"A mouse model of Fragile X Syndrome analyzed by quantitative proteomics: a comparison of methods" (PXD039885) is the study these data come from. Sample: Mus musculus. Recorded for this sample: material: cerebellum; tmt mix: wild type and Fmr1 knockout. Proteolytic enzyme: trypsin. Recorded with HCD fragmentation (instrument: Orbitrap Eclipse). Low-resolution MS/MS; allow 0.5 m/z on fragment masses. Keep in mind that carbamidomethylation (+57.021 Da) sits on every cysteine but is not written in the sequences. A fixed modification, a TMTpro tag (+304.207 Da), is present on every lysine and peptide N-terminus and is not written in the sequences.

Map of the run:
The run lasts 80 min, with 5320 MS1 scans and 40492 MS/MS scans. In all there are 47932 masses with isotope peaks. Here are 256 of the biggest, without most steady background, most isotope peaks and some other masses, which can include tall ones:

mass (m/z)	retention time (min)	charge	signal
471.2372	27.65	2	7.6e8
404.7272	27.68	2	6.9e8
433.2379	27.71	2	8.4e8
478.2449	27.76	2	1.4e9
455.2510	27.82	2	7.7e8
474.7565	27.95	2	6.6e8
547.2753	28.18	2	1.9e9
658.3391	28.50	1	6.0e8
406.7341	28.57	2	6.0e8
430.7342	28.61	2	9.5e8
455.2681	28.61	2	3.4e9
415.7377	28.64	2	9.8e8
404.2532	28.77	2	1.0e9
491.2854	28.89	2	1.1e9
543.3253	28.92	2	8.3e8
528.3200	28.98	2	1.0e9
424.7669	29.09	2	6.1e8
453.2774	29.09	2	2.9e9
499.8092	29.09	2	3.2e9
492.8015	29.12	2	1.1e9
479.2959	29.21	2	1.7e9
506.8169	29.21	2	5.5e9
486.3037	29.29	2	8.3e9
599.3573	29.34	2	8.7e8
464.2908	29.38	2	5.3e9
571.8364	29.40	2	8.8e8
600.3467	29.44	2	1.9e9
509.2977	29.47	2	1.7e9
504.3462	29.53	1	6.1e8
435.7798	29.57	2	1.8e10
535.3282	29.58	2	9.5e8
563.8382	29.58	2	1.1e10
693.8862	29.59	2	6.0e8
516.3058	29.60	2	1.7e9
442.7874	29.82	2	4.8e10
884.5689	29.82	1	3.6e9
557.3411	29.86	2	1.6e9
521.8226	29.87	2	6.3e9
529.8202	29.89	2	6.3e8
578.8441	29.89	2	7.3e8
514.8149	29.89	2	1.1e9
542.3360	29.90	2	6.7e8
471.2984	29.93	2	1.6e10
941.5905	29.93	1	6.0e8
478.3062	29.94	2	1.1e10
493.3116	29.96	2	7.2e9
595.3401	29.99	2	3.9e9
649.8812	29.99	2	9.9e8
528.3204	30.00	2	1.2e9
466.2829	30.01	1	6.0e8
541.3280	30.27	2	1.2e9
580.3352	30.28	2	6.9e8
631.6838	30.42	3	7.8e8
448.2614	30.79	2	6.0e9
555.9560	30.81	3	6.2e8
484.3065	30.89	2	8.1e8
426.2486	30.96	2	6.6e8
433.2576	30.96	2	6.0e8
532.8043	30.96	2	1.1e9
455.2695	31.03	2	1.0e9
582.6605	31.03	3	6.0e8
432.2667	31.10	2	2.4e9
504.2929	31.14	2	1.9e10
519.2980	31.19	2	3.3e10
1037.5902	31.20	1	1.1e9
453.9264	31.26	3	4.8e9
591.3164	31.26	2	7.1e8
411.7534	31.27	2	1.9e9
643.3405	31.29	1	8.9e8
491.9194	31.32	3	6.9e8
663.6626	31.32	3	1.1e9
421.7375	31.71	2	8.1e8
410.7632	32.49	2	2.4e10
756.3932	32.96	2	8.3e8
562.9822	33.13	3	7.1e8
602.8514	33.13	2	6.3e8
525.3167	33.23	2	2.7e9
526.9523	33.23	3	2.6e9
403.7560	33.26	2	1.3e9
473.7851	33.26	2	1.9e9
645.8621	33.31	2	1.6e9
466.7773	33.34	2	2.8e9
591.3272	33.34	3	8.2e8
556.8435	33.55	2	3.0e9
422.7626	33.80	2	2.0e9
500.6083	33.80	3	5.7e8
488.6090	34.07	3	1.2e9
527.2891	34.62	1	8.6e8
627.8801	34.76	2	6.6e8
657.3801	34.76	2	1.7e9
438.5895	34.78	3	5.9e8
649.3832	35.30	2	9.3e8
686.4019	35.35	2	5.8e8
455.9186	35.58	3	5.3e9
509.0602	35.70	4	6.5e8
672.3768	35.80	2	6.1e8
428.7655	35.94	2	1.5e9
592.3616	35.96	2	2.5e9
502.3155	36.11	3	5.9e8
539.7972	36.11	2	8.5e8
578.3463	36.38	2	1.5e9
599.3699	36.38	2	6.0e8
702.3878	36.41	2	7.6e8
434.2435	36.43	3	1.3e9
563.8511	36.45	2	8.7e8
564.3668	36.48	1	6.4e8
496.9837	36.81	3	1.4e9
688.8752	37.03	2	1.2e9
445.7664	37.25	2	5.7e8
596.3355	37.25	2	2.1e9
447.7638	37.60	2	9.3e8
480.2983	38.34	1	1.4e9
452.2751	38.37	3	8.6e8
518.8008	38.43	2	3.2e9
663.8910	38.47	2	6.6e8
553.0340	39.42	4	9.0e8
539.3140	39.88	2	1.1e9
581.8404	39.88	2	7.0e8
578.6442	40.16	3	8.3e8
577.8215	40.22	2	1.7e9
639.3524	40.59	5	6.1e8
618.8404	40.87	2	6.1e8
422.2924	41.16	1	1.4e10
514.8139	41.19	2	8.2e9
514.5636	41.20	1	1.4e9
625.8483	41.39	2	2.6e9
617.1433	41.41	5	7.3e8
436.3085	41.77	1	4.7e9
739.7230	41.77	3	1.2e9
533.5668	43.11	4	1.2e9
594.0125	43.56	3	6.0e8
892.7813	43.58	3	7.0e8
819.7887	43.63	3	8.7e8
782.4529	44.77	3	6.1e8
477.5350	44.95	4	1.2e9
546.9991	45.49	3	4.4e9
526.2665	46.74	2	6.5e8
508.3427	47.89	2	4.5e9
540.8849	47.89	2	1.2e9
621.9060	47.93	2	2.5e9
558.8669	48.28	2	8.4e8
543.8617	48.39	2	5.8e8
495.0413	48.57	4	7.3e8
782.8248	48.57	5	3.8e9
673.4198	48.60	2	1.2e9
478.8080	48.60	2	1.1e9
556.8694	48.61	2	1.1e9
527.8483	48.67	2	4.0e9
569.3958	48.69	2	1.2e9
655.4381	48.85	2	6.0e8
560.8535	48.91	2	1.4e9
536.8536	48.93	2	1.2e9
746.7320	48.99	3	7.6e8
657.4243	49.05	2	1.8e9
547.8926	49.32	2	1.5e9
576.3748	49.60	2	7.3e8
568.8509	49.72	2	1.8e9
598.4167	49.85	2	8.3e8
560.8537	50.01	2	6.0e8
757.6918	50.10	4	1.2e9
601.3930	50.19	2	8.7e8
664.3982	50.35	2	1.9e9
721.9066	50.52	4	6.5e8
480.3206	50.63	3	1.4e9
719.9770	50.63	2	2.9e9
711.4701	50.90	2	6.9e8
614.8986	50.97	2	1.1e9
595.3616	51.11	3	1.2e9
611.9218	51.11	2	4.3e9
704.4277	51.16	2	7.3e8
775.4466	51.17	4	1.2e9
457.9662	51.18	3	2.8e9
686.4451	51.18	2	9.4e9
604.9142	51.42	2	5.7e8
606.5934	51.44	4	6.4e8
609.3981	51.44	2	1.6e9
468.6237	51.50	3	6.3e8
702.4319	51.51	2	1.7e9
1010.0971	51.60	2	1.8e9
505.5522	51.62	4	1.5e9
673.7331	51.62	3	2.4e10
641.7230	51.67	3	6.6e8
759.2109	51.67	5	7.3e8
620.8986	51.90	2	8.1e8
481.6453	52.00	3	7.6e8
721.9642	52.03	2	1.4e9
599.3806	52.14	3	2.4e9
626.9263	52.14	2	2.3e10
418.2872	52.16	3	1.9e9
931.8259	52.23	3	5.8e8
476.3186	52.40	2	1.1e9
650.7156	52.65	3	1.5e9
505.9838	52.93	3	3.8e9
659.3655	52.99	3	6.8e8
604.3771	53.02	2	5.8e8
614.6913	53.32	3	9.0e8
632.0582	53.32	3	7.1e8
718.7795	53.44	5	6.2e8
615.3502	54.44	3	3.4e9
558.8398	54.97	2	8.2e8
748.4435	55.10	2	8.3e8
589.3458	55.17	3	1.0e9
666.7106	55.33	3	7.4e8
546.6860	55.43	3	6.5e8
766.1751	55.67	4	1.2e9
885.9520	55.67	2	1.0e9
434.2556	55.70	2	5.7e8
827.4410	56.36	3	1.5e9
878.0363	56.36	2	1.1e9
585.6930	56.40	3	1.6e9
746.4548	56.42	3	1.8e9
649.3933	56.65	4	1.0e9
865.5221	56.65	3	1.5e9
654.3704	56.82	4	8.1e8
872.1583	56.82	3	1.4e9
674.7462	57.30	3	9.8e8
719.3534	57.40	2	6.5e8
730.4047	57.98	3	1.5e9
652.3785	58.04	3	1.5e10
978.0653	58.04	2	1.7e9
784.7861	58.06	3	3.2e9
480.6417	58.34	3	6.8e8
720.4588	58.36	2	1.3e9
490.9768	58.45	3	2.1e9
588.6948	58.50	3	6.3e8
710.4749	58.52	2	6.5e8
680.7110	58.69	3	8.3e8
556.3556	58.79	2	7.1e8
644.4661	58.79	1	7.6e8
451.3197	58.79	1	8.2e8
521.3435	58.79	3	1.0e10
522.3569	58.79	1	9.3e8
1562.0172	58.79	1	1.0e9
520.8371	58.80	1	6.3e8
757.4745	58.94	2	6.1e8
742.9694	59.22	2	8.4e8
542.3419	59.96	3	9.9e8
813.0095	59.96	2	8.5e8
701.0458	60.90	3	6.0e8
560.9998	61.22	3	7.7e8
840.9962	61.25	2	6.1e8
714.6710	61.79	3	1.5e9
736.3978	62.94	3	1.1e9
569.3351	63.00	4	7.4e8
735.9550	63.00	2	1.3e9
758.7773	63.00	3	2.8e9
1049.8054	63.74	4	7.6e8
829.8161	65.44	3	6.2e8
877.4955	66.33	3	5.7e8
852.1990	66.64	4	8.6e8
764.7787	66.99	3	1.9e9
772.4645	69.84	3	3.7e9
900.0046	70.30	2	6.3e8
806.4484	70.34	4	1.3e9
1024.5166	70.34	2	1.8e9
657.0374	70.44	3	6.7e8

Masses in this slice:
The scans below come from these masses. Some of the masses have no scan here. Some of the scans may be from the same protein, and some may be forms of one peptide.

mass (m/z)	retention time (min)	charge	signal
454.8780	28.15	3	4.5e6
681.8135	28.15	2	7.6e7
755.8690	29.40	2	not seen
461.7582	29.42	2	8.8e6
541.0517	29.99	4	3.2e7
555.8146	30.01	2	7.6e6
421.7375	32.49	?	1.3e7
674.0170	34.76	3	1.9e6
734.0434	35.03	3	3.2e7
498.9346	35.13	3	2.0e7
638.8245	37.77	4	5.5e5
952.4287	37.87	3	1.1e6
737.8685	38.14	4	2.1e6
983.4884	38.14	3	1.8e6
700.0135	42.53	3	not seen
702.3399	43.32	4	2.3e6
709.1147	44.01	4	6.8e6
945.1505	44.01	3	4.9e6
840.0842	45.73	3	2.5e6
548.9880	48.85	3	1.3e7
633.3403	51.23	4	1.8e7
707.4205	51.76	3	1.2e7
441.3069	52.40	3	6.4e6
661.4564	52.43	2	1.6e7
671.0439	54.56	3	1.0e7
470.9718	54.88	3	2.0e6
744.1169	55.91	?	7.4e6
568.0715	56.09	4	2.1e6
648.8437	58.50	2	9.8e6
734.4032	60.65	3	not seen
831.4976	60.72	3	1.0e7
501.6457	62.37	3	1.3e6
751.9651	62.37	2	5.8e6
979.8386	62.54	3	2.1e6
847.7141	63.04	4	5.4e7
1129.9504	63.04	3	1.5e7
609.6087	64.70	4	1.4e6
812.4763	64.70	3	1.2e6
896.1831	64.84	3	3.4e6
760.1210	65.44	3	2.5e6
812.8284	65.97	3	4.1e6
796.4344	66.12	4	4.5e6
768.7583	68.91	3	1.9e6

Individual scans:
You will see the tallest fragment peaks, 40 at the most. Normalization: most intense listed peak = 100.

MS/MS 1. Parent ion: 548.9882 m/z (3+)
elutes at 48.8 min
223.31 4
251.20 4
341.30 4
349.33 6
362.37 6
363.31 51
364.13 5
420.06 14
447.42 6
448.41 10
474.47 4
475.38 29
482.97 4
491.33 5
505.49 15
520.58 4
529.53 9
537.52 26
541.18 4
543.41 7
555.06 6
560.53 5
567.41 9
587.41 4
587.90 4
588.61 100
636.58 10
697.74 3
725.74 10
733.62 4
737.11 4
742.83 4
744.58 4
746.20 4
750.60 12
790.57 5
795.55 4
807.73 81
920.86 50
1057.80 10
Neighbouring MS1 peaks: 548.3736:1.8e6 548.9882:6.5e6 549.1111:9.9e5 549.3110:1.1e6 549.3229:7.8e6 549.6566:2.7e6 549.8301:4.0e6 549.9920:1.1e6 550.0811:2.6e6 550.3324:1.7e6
Suggested sequence: GILHLGNVGFASR [0.99]
Protein: Unconventional myosin-Va (Myo5a, Q99104)
Fragment assignments: 362.37: b1, 363.31: b4++, 420.06: b5++, 448.41: b6++, 505.49: b7++, 529.53: y10++, 537.52: y5, 555.06: b8++, 560.53: a3, 588.61: b3, 636.58: y6, 725.74: b4, 733.62: y7-NH3, 750.60: y7, 790.57: y8-NH3, 807.73: y8, 920.86: y9, 1057.80: y10

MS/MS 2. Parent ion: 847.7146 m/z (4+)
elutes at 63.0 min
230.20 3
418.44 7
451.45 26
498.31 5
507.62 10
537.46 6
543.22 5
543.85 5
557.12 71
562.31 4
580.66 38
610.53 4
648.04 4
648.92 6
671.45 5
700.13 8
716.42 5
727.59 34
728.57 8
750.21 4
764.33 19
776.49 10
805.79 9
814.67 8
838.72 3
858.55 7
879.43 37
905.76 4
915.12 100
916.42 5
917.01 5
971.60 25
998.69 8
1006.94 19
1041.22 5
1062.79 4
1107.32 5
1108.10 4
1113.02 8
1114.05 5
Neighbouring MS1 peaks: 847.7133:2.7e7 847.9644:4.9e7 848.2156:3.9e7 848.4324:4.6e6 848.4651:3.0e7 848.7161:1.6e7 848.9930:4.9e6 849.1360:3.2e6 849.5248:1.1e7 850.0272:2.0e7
Suggested sequence: IYKVPSTETEALASNLM(+15.99)GMFEK [0.95]
Protein: Rab GDP dissociation inhibitor alpha (Gdi1, P50396)
Fragment assignments: 418.44: b1, 451.45: y1, 507.62: b3++, 557.12: b4++, 580.66: y2, 727.59: y3, 728.57: y3 M+1, 764.33: b8++, 805.79: b9-H2O++, 814.67: b9++, 858.55: y4, 879.43: b10++, 905.76: b11-H2O++, 1006.94: b13++, 1041.22: b14-H2O++, 1062.79: y6, 1107.32: b15++, 1113.02: b4, 1114.05: b4 M+1

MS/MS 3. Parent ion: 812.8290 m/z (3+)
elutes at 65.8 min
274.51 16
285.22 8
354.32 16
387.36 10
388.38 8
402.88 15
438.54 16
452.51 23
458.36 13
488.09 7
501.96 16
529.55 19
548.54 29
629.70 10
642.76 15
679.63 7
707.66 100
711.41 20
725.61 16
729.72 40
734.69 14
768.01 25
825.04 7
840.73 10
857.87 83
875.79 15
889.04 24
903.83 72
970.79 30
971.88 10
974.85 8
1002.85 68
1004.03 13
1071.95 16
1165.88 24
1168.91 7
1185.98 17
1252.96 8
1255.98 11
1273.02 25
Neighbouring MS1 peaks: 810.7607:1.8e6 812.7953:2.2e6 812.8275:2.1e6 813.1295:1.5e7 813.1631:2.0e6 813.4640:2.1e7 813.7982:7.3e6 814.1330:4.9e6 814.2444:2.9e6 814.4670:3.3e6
Suggested sequence: GLVREDAVLYLLEIPK [0.85]
Protein: Tight junction protein 2 (Tjp2, Q9Z0U1)
Fragment assignments: 452.51: y5++, 488.09: b6++, 548.54: y2, 629.70: b9++, 711.41: b10++, 903.83: y5

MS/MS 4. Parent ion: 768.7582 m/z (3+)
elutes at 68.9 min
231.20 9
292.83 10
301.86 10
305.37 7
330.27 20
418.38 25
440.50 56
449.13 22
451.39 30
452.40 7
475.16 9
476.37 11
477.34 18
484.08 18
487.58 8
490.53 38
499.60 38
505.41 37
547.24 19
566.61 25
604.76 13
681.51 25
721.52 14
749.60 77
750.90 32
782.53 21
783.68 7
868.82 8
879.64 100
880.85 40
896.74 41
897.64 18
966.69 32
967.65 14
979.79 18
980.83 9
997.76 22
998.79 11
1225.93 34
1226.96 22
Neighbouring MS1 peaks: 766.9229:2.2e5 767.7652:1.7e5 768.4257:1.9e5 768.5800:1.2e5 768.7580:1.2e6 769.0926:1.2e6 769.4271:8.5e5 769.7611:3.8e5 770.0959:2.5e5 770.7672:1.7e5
Suggested sequence: LSPFFTLDLSPTDDK [0.99]
Protein: Rho GTPase-activating protein 32 (Arhgap32, Q811P8)
Fragment assignments: 301.86: b3++, 418.38: b1, 440.50: y5++, 449.13: b5++, 451.39: y1, 452.40: y1 M+1, 477.34: a2, 484.08: y6++, 487.58: b2-H2O, 499.60: b6++, 505.41: b2, 547.24: b7-H2O++, 566.61: y2, 604.76: b8-H2O++, 681.51: y3, 721.52: a4, 749.60: b4, 782.53: y4, 783.68: y4 M+1, 868.82: a5, 879.64: y5, 896.74: b5, 897.64: b5 M+1, 966.69: y6, 967.65: y6 M+1, 979.79: b6-H2O, 980.83: b6-H2O M+1, 997.76: b6, 998.79: b6 M+1, 1225.93: b8, 1226.96: b8 M+1

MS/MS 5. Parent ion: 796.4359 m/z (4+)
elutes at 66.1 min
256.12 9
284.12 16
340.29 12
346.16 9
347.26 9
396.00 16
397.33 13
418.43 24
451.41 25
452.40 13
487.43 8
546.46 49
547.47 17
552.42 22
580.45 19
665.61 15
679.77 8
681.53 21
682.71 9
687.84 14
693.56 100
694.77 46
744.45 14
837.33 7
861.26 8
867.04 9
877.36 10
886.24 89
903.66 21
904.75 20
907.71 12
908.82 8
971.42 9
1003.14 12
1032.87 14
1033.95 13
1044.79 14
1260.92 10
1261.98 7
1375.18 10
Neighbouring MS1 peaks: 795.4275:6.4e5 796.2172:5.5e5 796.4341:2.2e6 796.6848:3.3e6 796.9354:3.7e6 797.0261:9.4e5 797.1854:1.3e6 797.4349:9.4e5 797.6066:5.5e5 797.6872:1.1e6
Suggested sequence: IQFPIEM(+15.99)SM(+15.99)PWILTDHILETK [0.99]
Protein: Cytoplasmic FMR1-interacting protein 1 (Cyfip1, Q7TMB8) (or a close relative)
Fragment assignments: 396.00: b4++, 418.43: b1, 451.41: y1, 546.46: b2, 547.47: b2 M+1, 552.42: y2, 580.45: y7++, 665.61: a3, 681.53: y3, 682.71: y3 M+1, 693.56: b3, 837.33: y11++, 903.66: b5, 907.71: y5, 908.82: y5 M+1, 1044.79: y6, 1260.92: y8, 1261.98: y8 M+1

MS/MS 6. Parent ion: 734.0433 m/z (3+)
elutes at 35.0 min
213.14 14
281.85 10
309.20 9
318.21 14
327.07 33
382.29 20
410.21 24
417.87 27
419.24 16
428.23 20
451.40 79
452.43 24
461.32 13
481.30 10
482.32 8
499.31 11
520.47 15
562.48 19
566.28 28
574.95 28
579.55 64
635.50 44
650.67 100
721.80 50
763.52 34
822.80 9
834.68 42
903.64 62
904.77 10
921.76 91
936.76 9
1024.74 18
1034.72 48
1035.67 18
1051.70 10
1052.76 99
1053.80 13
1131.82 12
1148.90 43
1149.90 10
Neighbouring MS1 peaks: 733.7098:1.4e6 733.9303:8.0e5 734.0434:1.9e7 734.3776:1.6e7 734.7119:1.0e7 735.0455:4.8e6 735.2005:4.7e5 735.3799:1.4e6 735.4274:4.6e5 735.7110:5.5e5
Suggested sequence: NTDQASMPDNTAAQK [0.99]
Protein: Myosin-9 (Myh9, Q8VDD5) (or a close relative)
Fragment assignments: 419.24: b1, 451.40: y1, 452.43: y1 M+1, 520.47: b2, 562.48: y2-NH3, 574.95: y8++, 579.55: y2, 635.50: b3, 650.67: y3, 721.80: y4, 763.52: b4, 822.80: y5, 834.68: b5, 903.64: b6-H2O, 904.77: b6-H2O M+1, 921.76: b6, 936.76: y6, 1034.72: b7-H2O or y7-NH3, 1051.70: y7, 1052.76: b7, 1053.80: b7 M+1, 1131.82: y8-NH3 or b8-H2O, 1148.90: y8, 1149.90: y8 M+1

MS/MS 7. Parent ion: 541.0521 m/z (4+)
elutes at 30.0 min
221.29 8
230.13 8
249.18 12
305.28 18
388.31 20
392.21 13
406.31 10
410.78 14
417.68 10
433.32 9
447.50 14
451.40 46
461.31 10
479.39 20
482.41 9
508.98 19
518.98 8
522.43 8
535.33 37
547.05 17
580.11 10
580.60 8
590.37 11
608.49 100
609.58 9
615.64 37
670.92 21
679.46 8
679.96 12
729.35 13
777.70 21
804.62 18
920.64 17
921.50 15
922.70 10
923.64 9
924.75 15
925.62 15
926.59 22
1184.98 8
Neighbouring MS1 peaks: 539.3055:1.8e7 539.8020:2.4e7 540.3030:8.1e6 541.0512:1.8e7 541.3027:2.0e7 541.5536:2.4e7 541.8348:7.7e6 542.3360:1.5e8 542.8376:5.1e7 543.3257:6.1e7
Suggested sequence: SSEPVQHEENIRK [0.99]
Protein: Tight junction protein 2 (Tjp2, Q9Z0U1)
Fragment assignments: 392.21: b1, 410.78: y7+++, 433.32: y1-H2O, 451.40: y1, 461.31: b2-H2O, 479.39: b2, 482.41: y5++, 518.98: y10+++, 535.33: b7++, 547.05: y6++, 590.37: b3-H2O or y2-NH3, 608.49: b3, 609.58: b3 M+1, 615.64: y7++, 679.46: y8++, 729.35: y9++, 777.70: y10++, 804.62: b5

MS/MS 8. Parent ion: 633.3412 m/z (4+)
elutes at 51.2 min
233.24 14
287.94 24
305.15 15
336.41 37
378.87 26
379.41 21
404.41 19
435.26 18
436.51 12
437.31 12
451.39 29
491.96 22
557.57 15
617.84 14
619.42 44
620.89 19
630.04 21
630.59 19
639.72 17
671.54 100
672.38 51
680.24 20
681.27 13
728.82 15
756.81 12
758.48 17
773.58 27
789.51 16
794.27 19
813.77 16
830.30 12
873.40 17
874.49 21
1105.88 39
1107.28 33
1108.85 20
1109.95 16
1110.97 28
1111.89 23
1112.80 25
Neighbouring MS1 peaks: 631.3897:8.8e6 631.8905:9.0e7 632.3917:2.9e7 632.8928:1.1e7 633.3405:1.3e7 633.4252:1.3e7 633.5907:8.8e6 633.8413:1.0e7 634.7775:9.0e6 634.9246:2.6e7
Suggested sequence: NSLHLLM(+15.99)ETLNATTPHYVR [0.99]
Protein: Unconventional myosin-Va (Myo5a, Q99104)
Fragment assignments: 287.94: y4++, 336.41: y5++, 378.87: b4++, 435.26: b5++, 491.96: b6++, 619.42: b3, 630.04: b8++, 671.54: y5, 672.38: y5 M+1, 680.24: b9++, 794.27: b11++, 873.40: y7

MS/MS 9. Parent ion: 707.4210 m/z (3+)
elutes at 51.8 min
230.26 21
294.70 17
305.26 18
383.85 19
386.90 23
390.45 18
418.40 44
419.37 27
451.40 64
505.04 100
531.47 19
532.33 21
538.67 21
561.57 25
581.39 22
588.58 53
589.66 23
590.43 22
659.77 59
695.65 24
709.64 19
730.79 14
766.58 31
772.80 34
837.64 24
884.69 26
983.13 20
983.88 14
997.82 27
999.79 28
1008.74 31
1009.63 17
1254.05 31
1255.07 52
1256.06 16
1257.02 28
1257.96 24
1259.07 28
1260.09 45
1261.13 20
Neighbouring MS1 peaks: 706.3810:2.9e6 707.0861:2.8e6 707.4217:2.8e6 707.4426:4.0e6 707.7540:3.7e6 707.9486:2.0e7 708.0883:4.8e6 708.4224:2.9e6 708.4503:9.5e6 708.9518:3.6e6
Suggested sequence: NLYAANGIGAVLAHK [0.99]
Protein: RNA polymerase-associated protein CTR9 homolog (Ctr9, Q62018)
Fragment assignments: 383.85: b4++, 386.90: y4++, 451.40: y1, 505.04: b7++, 561.57: b8++, 588.58: y2, 589.66: y2 M+1, 659.77: y3, 695.65: b3, 766.58: b4, 772.80: y4, 837.64: b5, 999.79: y7, 1008.74: b7, 1009.63: b7 M+1

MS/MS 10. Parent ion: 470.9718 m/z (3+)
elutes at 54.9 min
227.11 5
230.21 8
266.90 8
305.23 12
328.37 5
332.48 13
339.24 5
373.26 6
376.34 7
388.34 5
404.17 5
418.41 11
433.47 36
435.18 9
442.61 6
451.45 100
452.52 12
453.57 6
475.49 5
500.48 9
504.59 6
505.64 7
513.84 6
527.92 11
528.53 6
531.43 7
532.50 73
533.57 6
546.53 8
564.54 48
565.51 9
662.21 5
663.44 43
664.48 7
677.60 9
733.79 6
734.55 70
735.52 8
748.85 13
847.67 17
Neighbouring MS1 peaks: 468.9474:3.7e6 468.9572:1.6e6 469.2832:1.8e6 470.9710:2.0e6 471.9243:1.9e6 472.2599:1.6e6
Suggested sequence: QVMALLK [0.99]
Protein: Epsin-3 (Epn3, Q91W69)
Fragment assignments: 266.90: b2++, 332.48: b3++, 433.47: b1 or y1-H2O, 451.45: y1, 452.52: y1 M+1, 532.50: b2, 533.57: b2 M+1, 546.53: y2-H2O, 564.54: y2, 565.51: y2 M+1, 663.44: b3, 664.48: b3 M+1, 677.60: y3, 734.55: b4, 735.52: b4 M+1, 847.67: b5

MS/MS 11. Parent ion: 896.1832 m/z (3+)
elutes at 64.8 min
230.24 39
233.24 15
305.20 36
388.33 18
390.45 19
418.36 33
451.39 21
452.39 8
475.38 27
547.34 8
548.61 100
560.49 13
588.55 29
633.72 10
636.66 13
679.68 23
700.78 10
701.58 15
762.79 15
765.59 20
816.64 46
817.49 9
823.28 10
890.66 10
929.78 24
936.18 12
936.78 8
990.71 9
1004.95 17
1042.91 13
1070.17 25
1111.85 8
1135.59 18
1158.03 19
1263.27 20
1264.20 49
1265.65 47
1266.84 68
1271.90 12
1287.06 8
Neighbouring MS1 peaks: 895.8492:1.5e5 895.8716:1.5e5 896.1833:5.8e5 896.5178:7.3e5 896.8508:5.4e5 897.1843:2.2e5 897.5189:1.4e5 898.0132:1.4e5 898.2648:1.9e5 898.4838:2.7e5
Suggested sequence: LGILDLLDEECKMPK [0.99]
Protein: Unconventional myosin-Va (Myo5a, Q99104)
Fragment assignments: 390.45: a1, 418.36: b1, 451.39: y1, 452.39: y1 M+1, 475.38: b2, 548.61: y2, 560.49: a3, 588.55: b3, 636.66: y5++, 679.68: y3, 701.58: b4, 765.59: y7++, 816.64: b5, 817.49: b5 M+1, 823.28: y8++, 890.66: prec-H2O+++, 929.78: b6, 936.18: y10++, 1004.95: b12++, 1042.91: b7, 1070.17: b13++, 1111.85: y4, 1135.59: y14++, 1158.03: b8, 1271.90: y5, 1287.06: b9

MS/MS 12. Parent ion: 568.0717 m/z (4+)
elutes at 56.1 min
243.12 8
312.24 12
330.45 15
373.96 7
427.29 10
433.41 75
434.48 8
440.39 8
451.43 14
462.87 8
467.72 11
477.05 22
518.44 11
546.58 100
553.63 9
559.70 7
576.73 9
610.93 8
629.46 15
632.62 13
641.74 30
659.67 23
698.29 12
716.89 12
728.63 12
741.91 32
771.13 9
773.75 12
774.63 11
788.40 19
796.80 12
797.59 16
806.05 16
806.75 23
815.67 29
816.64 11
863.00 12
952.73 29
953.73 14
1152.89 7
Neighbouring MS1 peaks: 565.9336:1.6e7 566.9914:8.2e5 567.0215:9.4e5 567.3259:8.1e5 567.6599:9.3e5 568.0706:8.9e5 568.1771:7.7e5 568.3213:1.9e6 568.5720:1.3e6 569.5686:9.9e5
Suggested sequence: QILESIESIHSVGFLHR [0.99]
Protein: Tau-tubulin kinase 2 (Ttbk2, Q3UVR3)
Fragment assignments: 312.24: y2, 433.41: b1, 434.48: b1 M+1, 477.05: y8++, 546.58: b2, 559.70: b7++, 629.46: y5, 632.62: y11-H2O++, 641.74: y11++, 659.67: b3, 698.29: y12++, 728.63: y6, 806.05: y14++, 815.67: y7, 816.64: y7 M+1, 952.73: y8, 953.73: y8 M+1, 1152.89: y10

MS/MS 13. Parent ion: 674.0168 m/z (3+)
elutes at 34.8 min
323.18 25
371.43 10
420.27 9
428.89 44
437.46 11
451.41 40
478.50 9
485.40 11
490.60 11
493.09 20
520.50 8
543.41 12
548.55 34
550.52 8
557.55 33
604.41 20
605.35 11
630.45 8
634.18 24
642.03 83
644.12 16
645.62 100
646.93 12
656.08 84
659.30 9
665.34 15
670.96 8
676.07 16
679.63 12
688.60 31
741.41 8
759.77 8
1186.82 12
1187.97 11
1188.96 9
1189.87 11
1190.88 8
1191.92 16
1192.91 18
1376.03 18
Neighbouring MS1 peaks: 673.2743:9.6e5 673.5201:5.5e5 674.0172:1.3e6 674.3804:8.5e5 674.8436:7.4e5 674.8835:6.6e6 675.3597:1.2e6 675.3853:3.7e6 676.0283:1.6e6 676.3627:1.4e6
Suggested sequence: ANNHDQEFDPPK [0.99]
Protein: DNA (cytosine-5)-methyltransferase 3A (Dnmt3a, O88508)
Fragment assignments: 371.43: b4++, 428.89: b5++, 451.41: y1, 490.60: b2, 493.09: b6++, 548.55: y2, 557.55: b7++, 604.41: b3, 645.62: y3, 679.63: b9-H2O++, 688.60: b9++, 741.41: b4, 1376.03: b9

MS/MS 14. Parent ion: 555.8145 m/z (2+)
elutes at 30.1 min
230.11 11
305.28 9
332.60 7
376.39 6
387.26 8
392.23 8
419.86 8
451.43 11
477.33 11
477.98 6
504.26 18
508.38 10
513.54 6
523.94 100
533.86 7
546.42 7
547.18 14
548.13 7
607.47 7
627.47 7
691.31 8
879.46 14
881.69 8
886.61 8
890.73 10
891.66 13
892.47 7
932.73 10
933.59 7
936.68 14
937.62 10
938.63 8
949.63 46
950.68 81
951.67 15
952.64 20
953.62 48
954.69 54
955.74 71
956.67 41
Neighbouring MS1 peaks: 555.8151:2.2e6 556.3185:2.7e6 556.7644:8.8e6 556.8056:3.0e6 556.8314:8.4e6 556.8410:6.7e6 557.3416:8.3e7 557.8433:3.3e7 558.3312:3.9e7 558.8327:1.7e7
Suggested sequence: AGAEGFVR [0.60]
Protein: Protein HTATIP2 (Htatip2, Q9Z2G9), if the peptide is right
Fragment assignments: 376.39: b1, 504.26: b3, 607.47: y5, 936.68: b7, 937.62: b7 M+1

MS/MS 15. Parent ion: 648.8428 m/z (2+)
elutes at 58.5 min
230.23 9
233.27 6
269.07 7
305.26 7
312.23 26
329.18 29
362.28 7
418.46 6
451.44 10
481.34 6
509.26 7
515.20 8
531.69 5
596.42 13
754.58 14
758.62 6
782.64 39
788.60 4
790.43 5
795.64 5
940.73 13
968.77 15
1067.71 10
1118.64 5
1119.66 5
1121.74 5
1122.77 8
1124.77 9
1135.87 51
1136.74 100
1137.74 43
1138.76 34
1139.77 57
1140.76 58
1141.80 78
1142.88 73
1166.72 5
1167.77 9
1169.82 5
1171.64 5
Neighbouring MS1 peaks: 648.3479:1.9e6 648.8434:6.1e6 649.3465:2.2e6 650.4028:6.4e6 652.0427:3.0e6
Suggested sequence: GFSWWPGR [0.99]
Protein: DNA (cytosine-5)-methyltransferase 3A (Dnmt3a, O88508)
Fragment assignments: 312.23: y3-NH3, 329.18: y3, 362.28: b1, 481.34: a2, 509.26: b2, 515.20: y4, 596.42: b3, 754.58: a4, 782.64: b4, 788.60: y6, 968.77: b5, 1122.77: b7

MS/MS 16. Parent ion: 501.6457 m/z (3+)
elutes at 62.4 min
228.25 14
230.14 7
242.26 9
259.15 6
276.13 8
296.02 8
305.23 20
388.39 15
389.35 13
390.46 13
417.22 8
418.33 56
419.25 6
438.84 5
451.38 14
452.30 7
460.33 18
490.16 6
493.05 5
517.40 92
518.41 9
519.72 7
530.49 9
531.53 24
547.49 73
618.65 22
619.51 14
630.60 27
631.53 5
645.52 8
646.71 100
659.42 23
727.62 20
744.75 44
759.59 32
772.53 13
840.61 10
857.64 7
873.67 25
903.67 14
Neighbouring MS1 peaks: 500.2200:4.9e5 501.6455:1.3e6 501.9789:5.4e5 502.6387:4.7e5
Suggested sequence: LEVLNLGALTR [0.99]
Protein: PH domain leucine-rich repeat-containing protein phosphatase 2 (Phlpp2, Q8BXA7)
Fragment assignments: 276.13: y2, 418.33: b1, 419.25: b1 M+1, 460.33: y4, 517.40: y5, 518.41: y5 M+1, 547.49: b2, 618.65: a3, 630.60: y6, 631.53: y6 M+1, 646.71: b3, 744.75: y7, 759.59: b4, 840.61: y8-NH3, 857.64: y8, 873.67: b5

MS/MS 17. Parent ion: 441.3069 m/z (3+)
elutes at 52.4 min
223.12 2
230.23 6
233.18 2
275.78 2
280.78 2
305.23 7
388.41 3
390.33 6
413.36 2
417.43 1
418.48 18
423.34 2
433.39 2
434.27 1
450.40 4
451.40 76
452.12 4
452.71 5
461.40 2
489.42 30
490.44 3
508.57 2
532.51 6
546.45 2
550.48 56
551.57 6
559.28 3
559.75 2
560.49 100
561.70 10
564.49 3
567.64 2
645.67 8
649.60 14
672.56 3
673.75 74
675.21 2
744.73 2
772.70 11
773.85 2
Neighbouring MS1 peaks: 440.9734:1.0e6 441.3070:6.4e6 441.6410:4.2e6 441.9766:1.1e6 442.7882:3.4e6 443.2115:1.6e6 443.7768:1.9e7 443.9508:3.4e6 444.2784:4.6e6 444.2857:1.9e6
Suggested sequence: IAAIVVK [0.99]
Protein: Tight junction protein 2 (Tjp2, Q9Z0U1)
Fragment assignments: 275.78: y2++, 390.33: a1, 418.48: b1, 451.40: y1, 461.40: a2, 489.42: b2, 490.44: b2 M+1, 550.48: y2, 551.57: y2 M+1, 560.49: b3, 649.60: y3, 673.75: b4, 772.70: b5, 773.85: b5 M+1

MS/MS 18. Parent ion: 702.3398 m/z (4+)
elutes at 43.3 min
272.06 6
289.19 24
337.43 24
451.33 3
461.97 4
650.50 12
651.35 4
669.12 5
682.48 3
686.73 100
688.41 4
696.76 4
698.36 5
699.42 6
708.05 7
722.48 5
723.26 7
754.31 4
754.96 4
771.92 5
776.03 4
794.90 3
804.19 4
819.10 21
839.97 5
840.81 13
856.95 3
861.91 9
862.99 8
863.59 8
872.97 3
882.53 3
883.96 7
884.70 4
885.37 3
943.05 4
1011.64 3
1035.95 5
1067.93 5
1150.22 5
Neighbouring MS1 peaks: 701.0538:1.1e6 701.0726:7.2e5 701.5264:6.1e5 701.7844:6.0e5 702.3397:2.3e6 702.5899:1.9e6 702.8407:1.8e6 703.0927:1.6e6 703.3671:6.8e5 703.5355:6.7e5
Suggested sequence: SM(+15.99)NLRPEEDDVPWEDLRDNR [0.90]
Protein: N-alpha-acetyltransferase 25, NatB auxiliary subunit (Naa25, Q8BWZ3)
Fragment assignments: 289.19: y2, 337.43: y5++, 461.97: b5++, 650.50: y10++, 708.05: y11++, 754.31: b10++, 943.05: y15++

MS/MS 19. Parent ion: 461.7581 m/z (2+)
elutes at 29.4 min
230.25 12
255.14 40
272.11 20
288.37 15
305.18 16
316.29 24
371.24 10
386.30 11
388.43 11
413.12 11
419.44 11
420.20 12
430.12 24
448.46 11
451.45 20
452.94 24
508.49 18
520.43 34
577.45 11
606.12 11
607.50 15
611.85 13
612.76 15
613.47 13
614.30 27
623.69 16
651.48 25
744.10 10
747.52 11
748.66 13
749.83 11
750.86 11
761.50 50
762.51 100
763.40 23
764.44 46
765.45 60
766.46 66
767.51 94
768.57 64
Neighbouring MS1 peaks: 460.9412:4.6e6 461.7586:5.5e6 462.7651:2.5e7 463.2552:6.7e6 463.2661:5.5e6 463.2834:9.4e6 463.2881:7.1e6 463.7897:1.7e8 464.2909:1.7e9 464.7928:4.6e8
Suggested sequence: no confident match

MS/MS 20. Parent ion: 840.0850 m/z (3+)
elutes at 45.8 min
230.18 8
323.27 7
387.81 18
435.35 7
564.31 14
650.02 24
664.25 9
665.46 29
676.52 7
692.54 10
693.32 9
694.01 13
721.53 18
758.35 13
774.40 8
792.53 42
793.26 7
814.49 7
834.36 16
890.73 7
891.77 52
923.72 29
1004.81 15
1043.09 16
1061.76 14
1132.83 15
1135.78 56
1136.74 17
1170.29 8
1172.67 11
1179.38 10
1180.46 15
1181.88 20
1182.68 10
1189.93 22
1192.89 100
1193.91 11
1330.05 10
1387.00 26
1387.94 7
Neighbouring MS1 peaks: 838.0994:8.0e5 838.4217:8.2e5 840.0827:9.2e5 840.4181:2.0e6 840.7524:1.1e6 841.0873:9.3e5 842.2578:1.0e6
Suggested sequence: EEGTAVLGAGHGPDTEEEFLR [0.99]
Protein: Family with sequence similarity 98, member C (Fam98c, E9PYD1)
Fragment assignments: 435.35: y3, 564.31: y4, 664.25: b11++, 665.46: y11++, 676.52: y5-NH3, 692.54: b12++, 694.01: y12++, 721.53: b4, 792.53: b5, 814.49: y15++, 834.36: prec-H2O+++, 890.73: y17-H2O++, 891.77: b6, 923.72: y7, 1004.81: b7, 1061.76: b8, 1132.83: b9, 1135.78: y9, 1136.74: y9 M+1, 1172.67: b20++, 1189.93: b10, 1192.89: y10, 1193.91: y10 M+1, 1330.05: y11, 1387.00: y12, 1387.94: y12 M+1

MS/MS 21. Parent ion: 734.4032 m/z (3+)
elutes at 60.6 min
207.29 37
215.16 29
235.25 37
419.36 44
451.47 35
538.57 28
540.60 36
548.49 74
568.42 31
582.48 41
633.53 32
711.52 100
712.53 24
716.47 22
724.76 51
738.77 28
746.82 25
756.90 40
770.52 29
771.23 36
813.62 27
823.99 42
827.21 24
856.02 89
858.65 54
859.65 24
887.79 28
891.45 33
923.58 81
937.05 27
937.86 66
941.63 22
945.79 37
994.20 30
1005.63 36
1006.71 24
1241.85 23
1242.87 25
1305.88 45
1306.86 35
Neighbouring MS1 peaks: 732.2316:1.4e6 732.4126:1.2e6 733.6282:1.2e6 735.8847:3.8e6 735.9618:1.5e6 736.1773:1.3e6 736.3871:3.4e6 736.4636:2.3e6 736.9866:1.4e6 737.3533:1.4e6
Suggested sequence: INTLQAIWM(+15.99)M(+15.99)DPK [0.85]
Protein: Heat shock protein 75 kDa, mitochondrial (Trap1, Q9CQN1)
Fragment assignments: 451.47: y1, 548.49: y2, 633.53: b3, 746.82: b4, 945.79: b6

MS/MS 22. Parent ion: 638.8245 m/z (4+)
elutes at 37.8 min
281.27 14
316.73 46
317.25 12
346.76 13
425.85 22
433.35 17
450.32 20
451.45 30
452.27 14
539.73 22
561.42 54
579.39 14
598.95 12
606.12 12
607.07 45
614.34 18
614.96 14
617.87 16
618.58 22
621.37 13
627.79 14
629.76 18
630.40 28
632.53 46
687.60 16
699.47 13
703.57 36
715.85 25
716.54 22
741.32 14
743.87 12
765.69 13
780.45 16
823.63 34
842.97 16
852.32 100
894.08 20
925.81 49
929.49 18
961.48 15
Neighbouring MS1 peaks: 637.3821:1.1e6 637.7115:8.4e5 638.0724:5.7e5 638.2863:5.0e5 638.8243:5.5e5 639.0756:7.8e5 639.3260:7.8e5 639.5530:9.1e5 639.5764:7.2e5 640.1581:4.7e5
Suggested sequence: QQAAM(+15.99)GSQGNLSAEVEQATRR [0.90]
Protein: V-type proton ATPase subunit G 2 (Atp6v1g2, Q9WTT4)
Fragment assignments: 433.35: b1, 561.42: b2, 614.34: y5-NH3 or b3-H2O, 630.40: y11++, 632.53: b3, 687.60: y12++, 703.57: b4, 715.85: y13++, 823.63: y15++, 852.32: y16++, 925.81: y17++

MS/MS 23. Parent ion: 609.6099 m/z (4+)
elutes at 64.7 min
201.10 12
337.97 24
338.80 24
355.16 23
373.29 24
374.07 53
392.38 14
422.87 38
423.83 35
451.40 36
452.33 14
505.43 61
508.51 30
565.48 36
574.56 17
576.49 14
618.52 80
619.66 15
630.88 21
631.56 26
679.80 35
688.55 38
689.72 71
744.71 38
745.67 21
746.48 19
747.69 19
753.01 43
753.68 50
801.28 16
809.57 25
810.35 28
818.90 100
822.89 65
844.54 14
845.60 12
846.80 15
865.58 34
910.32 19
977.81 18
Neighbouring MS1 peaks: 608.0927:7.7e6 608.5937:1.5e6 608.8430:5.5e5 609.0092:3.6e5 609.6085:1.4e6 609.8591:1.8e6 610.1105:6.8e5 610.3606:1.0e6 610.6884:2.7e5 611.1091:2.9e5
Suggested sequence: SLLAEIEDLRAQINGGK [0.99]
Protein: A-kinase anchor protein 9 (Akap9, Q70FJ1)
Fragment assignments: 392.38: b1, 451.40: y1, 452.33: y1 M+1, 505.43: b2, 508.51: y2, 565.48: y3, 574.56: y8++, 618.52: b3, 619.66: b3 M+1, 630.88: y9++, 688.55: y10++, 689.72: b4, 753.01: y11++, 809.57: y12++, 822.89: b12++

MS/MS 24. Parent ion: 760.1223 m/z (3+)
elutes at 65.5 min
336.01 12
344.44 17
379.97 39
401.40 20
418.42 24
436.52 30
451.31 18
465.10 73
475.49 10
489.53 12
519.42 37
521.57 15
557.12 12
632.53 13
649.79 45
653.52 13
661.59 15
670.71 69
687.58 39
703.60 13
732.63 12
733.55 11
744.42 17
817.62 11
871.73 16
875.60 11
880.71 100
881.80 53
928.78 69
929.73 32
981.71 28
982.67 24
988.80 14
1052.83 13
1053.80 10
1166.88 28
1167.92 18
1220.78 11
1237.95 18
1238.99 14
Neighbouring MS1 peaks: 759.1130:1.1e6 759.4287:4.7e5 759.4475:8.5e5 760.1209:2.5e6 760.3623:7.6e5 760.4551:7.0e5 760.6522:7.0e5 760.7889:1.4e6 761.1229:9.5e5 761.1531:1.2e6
Suggested sequence: LTPAAIGIANATPIPGDLLR [0.99]
Protein: Tau-tubulin kinase 2 (Ttbk2, Q3UVR3)
Fragment assignments: 336.01: y6++, 344.44: b4++, 379.97: b5++, 401.40: y3, 418.42: b1, 436.52: b6++, 465.10: b7++, 519.42: b2, 521.57: b8++, 557.12: b9++, 649.79: b11++, 653.52: y6-NH3, 670.71: y6, 687.58: b4, 871.73: b6, 880.71: y8, 881.80: y8 M+1, 928.78: b7, 929.73: b7 M+1, 981.71: y9, 1052.83: y10 or b19++, 1166.88: y11, 1167.92: y11 M+1, 1220.78: y12-NH3, 1237.95: y12, 1238.99: y12 M+1

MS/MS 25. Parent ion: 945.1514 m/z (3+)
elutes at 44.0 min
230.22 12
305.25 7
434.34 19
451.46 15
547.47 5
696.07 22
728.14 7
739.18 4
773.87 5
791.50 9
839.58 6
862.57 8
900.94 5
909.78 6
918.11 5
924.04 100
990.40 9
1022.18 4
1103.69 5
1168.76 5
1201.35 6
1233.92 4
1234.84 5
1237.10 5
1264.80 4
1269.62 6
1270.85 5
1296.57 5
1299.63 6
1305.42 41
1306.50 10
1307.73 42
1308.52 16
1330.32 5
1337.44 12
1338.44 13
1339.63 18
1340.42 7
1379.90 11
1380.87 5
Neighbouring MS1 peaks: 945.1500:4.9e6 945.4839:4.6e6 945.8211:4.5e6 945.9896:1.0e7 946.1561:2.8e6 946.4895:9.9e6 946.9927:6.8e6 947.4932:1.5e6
Suggested sequence: ELEDATETADAM(+15.99)NREVSSLK [0.90]
Protein: Myosin-9 (Myh9, Q8VDD5)
Fragment assignments: 434.34: b1, 451.46: y1, 728.14: y10++, 791.50: b4, 862.57: b5, 990.40: b15-H2O++ or b15-NH3++, 1022.18: y16++, 1264.80: b9, 1379.90: b10, 1380.87: b10 M+1

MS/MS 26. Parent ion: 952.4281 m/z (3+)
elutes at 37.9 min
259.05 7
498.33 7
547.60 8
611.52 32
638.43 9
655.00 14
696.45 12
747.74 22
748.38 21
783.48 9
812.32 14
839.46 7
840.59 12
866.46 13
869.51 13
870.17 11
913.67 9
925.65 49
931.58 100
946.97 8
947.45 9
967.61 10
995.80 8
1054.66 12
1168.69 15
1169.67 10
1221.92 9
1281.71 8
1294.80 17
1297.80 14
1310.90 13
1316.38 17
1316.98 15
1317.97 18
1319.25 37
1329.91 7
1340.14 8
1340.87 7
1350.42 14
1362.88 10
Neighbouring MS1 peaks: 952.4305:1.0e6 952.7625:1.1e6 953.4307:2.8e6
Suggested sequence: AREETSNESADENSTM(+15.99)SSFWTR [0.90]
Protein: G-protein coupled receptor-associated sorting protein 2 (Gprasp2, Q8BUY8)
Fragment assignments: 259.05: y2-NH3, 611.52: b8++, 655.00: b9++, 696.45: y5, 747.74: b11++, 783.48: y6, 812.32: b12++, 869.51: b13++, 1281.71: b20-H2O++, 1340.87: b21++

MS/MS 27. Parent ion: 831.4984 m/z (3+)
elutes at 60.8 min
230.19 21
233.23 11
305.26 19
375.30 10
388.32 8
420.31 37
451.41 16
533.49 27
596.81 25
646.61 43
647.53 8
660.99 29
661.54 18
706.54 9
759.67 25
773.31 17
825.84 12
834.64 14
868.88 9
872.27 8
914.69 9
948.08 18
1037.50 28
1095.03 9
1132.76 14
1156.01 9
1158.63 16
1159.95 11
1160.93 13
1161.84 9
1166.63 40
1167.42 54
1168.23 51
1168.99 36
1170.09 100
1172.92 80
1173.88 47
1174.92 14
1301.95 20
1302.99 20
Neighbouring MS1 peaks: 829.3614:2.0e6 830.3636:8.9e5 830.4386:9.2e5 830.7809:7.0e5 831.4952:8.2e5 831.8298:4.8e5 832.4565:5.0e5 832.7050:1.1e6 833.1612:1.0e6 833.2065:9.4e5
Suggested sequence: DLLIKEPQLQSMLSLR [0.99]
Protein: Protein TANC1 (Tanc1, Q0VGY8)
Fragment assignments: 375.30: y3, 420.31: b1, 533.49: b2, 596.81: b5++, 646.61: b3, 647.53: b3 M+1, 660.99: b6++, 706.54: y6, 759.67: b4, 825.84: prec-H2O+++, 834.64: y7, 1037.50: y15++, 1159.95: b15++, 1172.92: y10, 1173.88: y10 M+1, 1301.95: y11, 1302.99: b6-H2O

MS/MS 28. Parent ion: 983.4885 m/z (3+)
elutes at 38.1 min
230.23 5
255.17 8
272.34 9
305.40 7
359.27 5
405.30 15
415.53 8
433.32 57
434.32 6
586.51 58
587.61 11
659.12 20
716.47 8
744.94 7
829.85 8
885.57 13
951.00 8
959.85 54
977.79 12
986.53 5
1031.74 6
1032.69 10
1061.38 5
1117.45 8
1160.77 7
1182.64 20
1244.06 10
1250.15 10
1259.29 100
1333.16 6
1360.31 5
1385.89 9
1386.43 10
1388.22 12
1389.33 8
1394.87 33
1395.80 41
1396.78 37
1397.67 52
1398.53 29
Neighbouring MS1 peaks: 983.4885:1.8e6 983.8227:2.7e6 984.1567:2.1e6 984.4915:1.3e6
Suggested sequence: QPSVISDASAAEGDRSSTPSDINSPR [0.90]
Protein: Kazrin (Kazn, Q69ZS8)
Fragment assignments: 255.17: y2-NH3, 272.34: y2, 359.27: y3, 405.30: a1, 415.53: b5++, 433.32: b1, 434.32: b1 M+1, 586.51: y5, 587.61: y5 M+1, 659.12: y12++, 744.94: y14++, 829.85: b5, 885.57: y8, 959.85: y19++, 977.79: prec-H2O+++, 986.53: y9, 1031.74: b7, 1032.69: b18++, 1117.45: y22++, 1160.77: y11

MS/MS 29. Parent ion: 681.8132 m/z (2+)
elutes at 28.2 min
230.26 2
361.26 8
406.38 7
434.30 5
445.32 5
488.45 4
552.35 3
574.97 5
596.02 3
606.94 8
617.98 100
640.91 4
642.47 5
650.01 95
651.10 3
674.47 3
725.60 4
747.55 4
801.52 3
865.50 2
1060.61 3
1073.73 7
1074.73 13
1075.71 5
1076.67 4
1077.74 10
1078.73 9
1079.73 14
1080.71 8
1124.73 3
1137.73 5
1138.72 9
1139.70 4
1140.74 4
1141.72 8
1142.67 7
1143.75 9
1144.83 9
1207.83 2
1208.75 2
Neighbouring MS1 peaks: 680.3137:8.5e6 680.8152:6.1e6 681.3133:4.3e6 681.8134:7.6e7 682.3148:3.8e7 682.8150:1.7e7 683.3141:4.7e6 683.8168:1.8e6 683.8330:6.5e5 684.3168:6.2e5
Suggested sequence: EM(+15.99)TETM(+15.99)ER [0.90]
Protein: Unconventional myosin-Va (Myo5a, Q99104)
Fragment assignments: 406.38: a1, 434.30: b1, 552.35: y4

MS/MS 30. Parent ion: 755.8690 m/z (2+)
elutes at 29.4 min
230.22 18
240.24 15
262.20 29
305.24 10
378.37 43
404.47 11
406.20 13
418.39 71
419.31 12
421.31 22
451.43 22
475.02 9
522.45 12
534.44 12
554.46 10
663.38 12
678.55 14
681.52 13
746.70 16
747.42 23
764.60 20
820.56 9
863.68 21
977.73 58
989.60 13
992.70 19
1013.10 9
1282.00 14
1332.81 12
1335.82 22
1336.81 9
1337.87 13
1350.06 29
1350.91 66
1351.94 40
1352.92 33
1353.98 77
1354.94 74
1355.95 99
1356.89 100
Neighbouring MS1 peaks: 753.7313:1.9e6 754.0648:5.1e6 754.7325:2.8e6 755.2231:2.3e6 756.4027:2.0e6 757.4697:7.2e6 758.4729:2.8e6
Suggested sequence: NDETVEQESR [0.99]
Protein: G-protein coupled receptor-associated sorting protein 2 (Gprasp2, Q8BUY8)
Fragment assignments: 262.20: y2, 534.44: b2, 663.38: b3, 764.60: b4, 863.68: b5, 977.73: y8, 992.70: b6

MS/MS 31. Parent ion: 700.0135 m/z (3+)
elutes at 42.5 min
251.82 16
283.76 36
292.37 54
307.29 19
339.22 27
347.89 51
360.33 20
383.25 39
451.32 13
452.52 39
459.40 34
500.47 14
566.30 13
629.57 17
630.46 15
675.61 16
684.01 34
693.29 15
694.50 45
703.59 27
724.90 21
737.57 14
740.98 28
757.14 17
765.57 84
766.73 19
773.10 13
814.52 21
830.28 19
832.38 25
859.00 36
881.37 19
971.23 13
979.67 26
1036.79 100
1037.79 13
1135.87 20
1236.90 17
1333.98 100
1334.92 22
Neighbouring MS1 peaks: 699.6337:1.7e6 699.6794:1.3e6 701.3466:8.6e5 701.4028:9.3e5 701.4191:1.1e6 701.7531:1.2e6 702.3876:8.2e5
Suggested sequence: M(+15.99)NQAPTVGFEEDVGQR [0.99]
Protein: Alpha-N-acetyl-neuraminyl-2,3-beta-galactosyl-1,3-N-acetyl-galactosaminide alpha-2,6-sialyltransferase (St6galnac4, Q9R2B6)
Fragment assignments: 347.89: b3++, 360.33: y3, 452.52: b1, 459.40: y4, 566.30: b2, 703.59: y6, 737.57: a4, 765.57: b4, 766.73: b4 M+1, 814.52: y7-H2O, 832.38: y7, 979.67: y8, 1036.79: y9, 1037.79: y9 M+1, 1135.87: y10, 1236.90: y11, 1333.98: y12, 1334.92: y12 M+1

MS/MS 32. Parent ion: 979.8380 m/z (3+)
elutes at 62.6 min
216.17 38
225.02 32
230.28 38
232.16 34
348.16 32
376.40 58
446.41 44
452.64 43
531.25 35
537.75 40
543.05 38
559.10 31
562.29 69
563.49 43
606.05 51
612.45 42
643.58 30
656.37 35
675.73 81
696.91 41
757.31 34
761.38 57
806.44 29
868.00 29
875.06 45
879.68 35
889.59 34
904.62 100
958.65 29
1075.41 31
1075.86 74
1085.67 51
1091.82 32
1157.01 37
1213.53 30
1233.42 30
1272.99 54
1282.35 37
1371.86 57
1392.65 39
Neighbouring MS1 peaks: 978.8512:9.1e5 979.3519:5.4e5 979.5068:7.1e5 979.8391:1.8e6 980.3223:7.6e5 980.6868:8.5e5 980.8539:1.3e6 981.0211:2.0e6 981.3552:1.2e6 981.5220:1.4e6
Suggested sequence: AWLNDIGLSQYSQAFQNHLVDGR via the M+1 peak [0.99]
Protein: Kazrin (Kazn, Q69ZS8)
Fragment assignments: 232.16: y2, 376.40: b1, 446.41: y4, 904.62: b5, 1085.67: y9, 1371.86: y12

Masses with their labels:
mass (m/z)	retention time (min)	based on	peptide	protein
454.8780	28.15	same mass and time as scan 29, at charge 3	EM(+15.99)TETM(+15.99)ER	Myo5a
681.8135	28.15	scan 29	EM(+15.99)TETM(+15.99)ER	Myo5a
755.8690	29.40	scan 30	NDETVEQESR	Gprasp2
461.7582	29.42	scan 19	unlabelled	-
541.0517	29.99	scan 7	SSEPVQHEENIRK	Tjp2
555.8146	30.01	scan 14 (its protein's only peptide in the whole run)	AGAEGFVR (uncertain)	Htatip2, if the peptide is right (rests on one peptide)
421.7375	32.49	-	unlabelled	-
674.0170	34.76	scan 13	ANNHDQEFDPPK	Dnmt3a
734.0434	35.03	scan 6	NTDQASMPDNTAAQK	Myh9 (or a close relative)
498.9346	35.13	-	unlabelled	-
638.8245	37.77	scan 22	QQAAM(+15.99)GSQGNLSAEVEQATRR	Atp6v1g2
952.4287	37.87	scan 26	AREETSNESADENSTM(+15.99)SSFWTR	Gprasp2
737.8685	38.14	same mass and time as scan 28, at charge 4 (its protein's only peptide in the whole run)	QPSVISDASAAEGDRSSTPSDINSPR	Kazn (rests on one peptide)
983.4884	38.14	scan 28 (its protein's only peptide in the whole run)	QPSVISDASAAEGDRSSTPSDINSPR	Kazn (rests on one peptide)
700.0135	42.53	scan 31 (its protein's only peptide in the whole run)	M(+15.99)NQAPTVGFEEDVGQR	St6galnac4 (rests on one peptide)
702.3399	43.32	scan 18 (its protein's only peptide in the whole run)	SM(+15.99)NLRPEEDDVPWEDLRDNR	Naa25 (rests on one peptide)
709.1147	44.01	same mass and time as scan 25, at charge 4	ELEDATETADAM(+15.99)NREVSSLK	Myh9
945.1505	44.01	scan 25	ELEDATETADAM(+15.99)NREVSSLK	Myh9
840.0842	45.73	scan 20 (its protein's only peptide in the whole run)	EEGTAVLGAGHGPDTEEEFLR	Fam98c (rests on one peptide)
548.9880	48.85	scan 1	GILHLGNVGFASR	Myo5a
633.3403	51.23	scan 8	NSLHLLM(+15.99)ETLNATTPHYVR	Myo5a
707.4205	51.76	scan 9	NLYAANGIGAVLAHK	Ctr9
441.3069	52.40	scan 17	IAAIVVK	Tjp2
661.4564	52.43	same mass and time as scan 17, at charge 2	IAAIVVK	Tjp2
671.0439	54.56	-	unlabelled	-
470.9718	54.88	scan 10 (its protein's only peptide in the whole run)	QVMALLK	Epn3 (rests on one peptide)
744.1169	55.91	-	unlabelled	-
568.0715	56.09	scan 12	QILESIESIHSVGFLHR	Ttbk2
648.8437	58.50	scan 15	GFSWWPGR	Dnmt3a
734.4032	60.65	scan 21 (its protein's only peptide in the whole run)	INTLQAIWM(+15.99)M(+15.99)DPK	Trap1 (rests on one peptide)
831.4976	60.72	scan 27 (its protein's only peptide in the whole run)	DLLIKEPQLQSMLSLR	Tanc1 (rests on one peptide)
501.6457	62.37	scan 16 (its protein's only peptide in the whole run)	LEVLNLGALTR	Phlpp2 (rests on one peptide)
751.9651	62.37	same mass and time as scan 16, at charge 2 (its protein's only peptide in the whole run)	LEVLNLGALTR	Phlpp2 (rests on one peptide)
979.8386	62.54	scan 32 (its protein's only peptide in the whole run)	AWLNDIGLSQYSQAFQNHLVDGR via the M+1 peak	Kazn (rests on one peptide)
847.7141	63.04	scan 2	IYKVPSTETEALASNLM(+15.99)GMFEK	Gdi1
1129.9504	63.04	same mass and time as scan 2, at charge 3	IYKVPSTETEALASNLM(+15.99)GMFEK	Gdi1
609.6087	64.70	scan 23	SLLAEIEDLRAQINGGK	Akap9
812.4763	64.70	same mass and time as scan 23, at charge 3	SLLAEIEDLRAQINGGK	Akap9
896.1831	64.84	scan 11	LGILDLLDEECKMPK	Myo5a
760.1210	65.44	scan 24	LTPAAIGIANATPIPGDLLR	Ttbk2
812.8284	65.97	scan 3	GLVREDAVLYLLEIPK	Tjp2
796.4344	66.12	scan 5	IQFPIEM(+15.99)SM(+15.99)PWILTDHILETK	Cyfip1 (or a close relative)
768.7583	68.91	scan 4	LSPFFTLDLSPTDDK	Arhgap32

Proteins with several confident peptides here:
- Scans 1, 8, 11 and 29: 4 peptides of Unconventional myosin-Va (Myo5a, Q99104). These scans cover residues 331-343, 503-517, 641-659 and 1051-1058 of its 1853 residues.
- Scans 3, 7 and 17: 3 peptides of Tight junction protein 2 (Tjp2, Q9Z0U1). These scans cover residues 88-94, 545-560 and 934-946 of its 1167 residues.
- Scans 6 and 25: 2 peptides of Myosin-9 (Myh9, Q8VDD5). These scans cover residues 359-373 and 1899-1918 of its 1960 residues. 1 of the peptides could also come from a close relative.
- Scans 12 and 24: 2 peptides of Tau-tubulin kinase 2 (Ttbk2, Q3UVR3). These scans cover residues 124-140 and 321-340 of its 1243 residues.
- Scans 13 and 15: 2 peptides of DNA (cytosine-5)-methyltransferase 3A (Dnmt3a, O88508). These scans cover residues 298-305 and 606-617 of its 908 residues.
- Scans 26 and 30: 2 peptides of G-protein coupled receptor-associated sorting protein 2 (Gprasp2, Q8BUY8). These scans cover residues 211-232 and 362-371 of its 826 residues.
- Scans 28 and 32: 2 peptides of Kazrin (Kazn, Q69ZS8). These scans cover residues 320-345 and 535-557 of its 779 residues.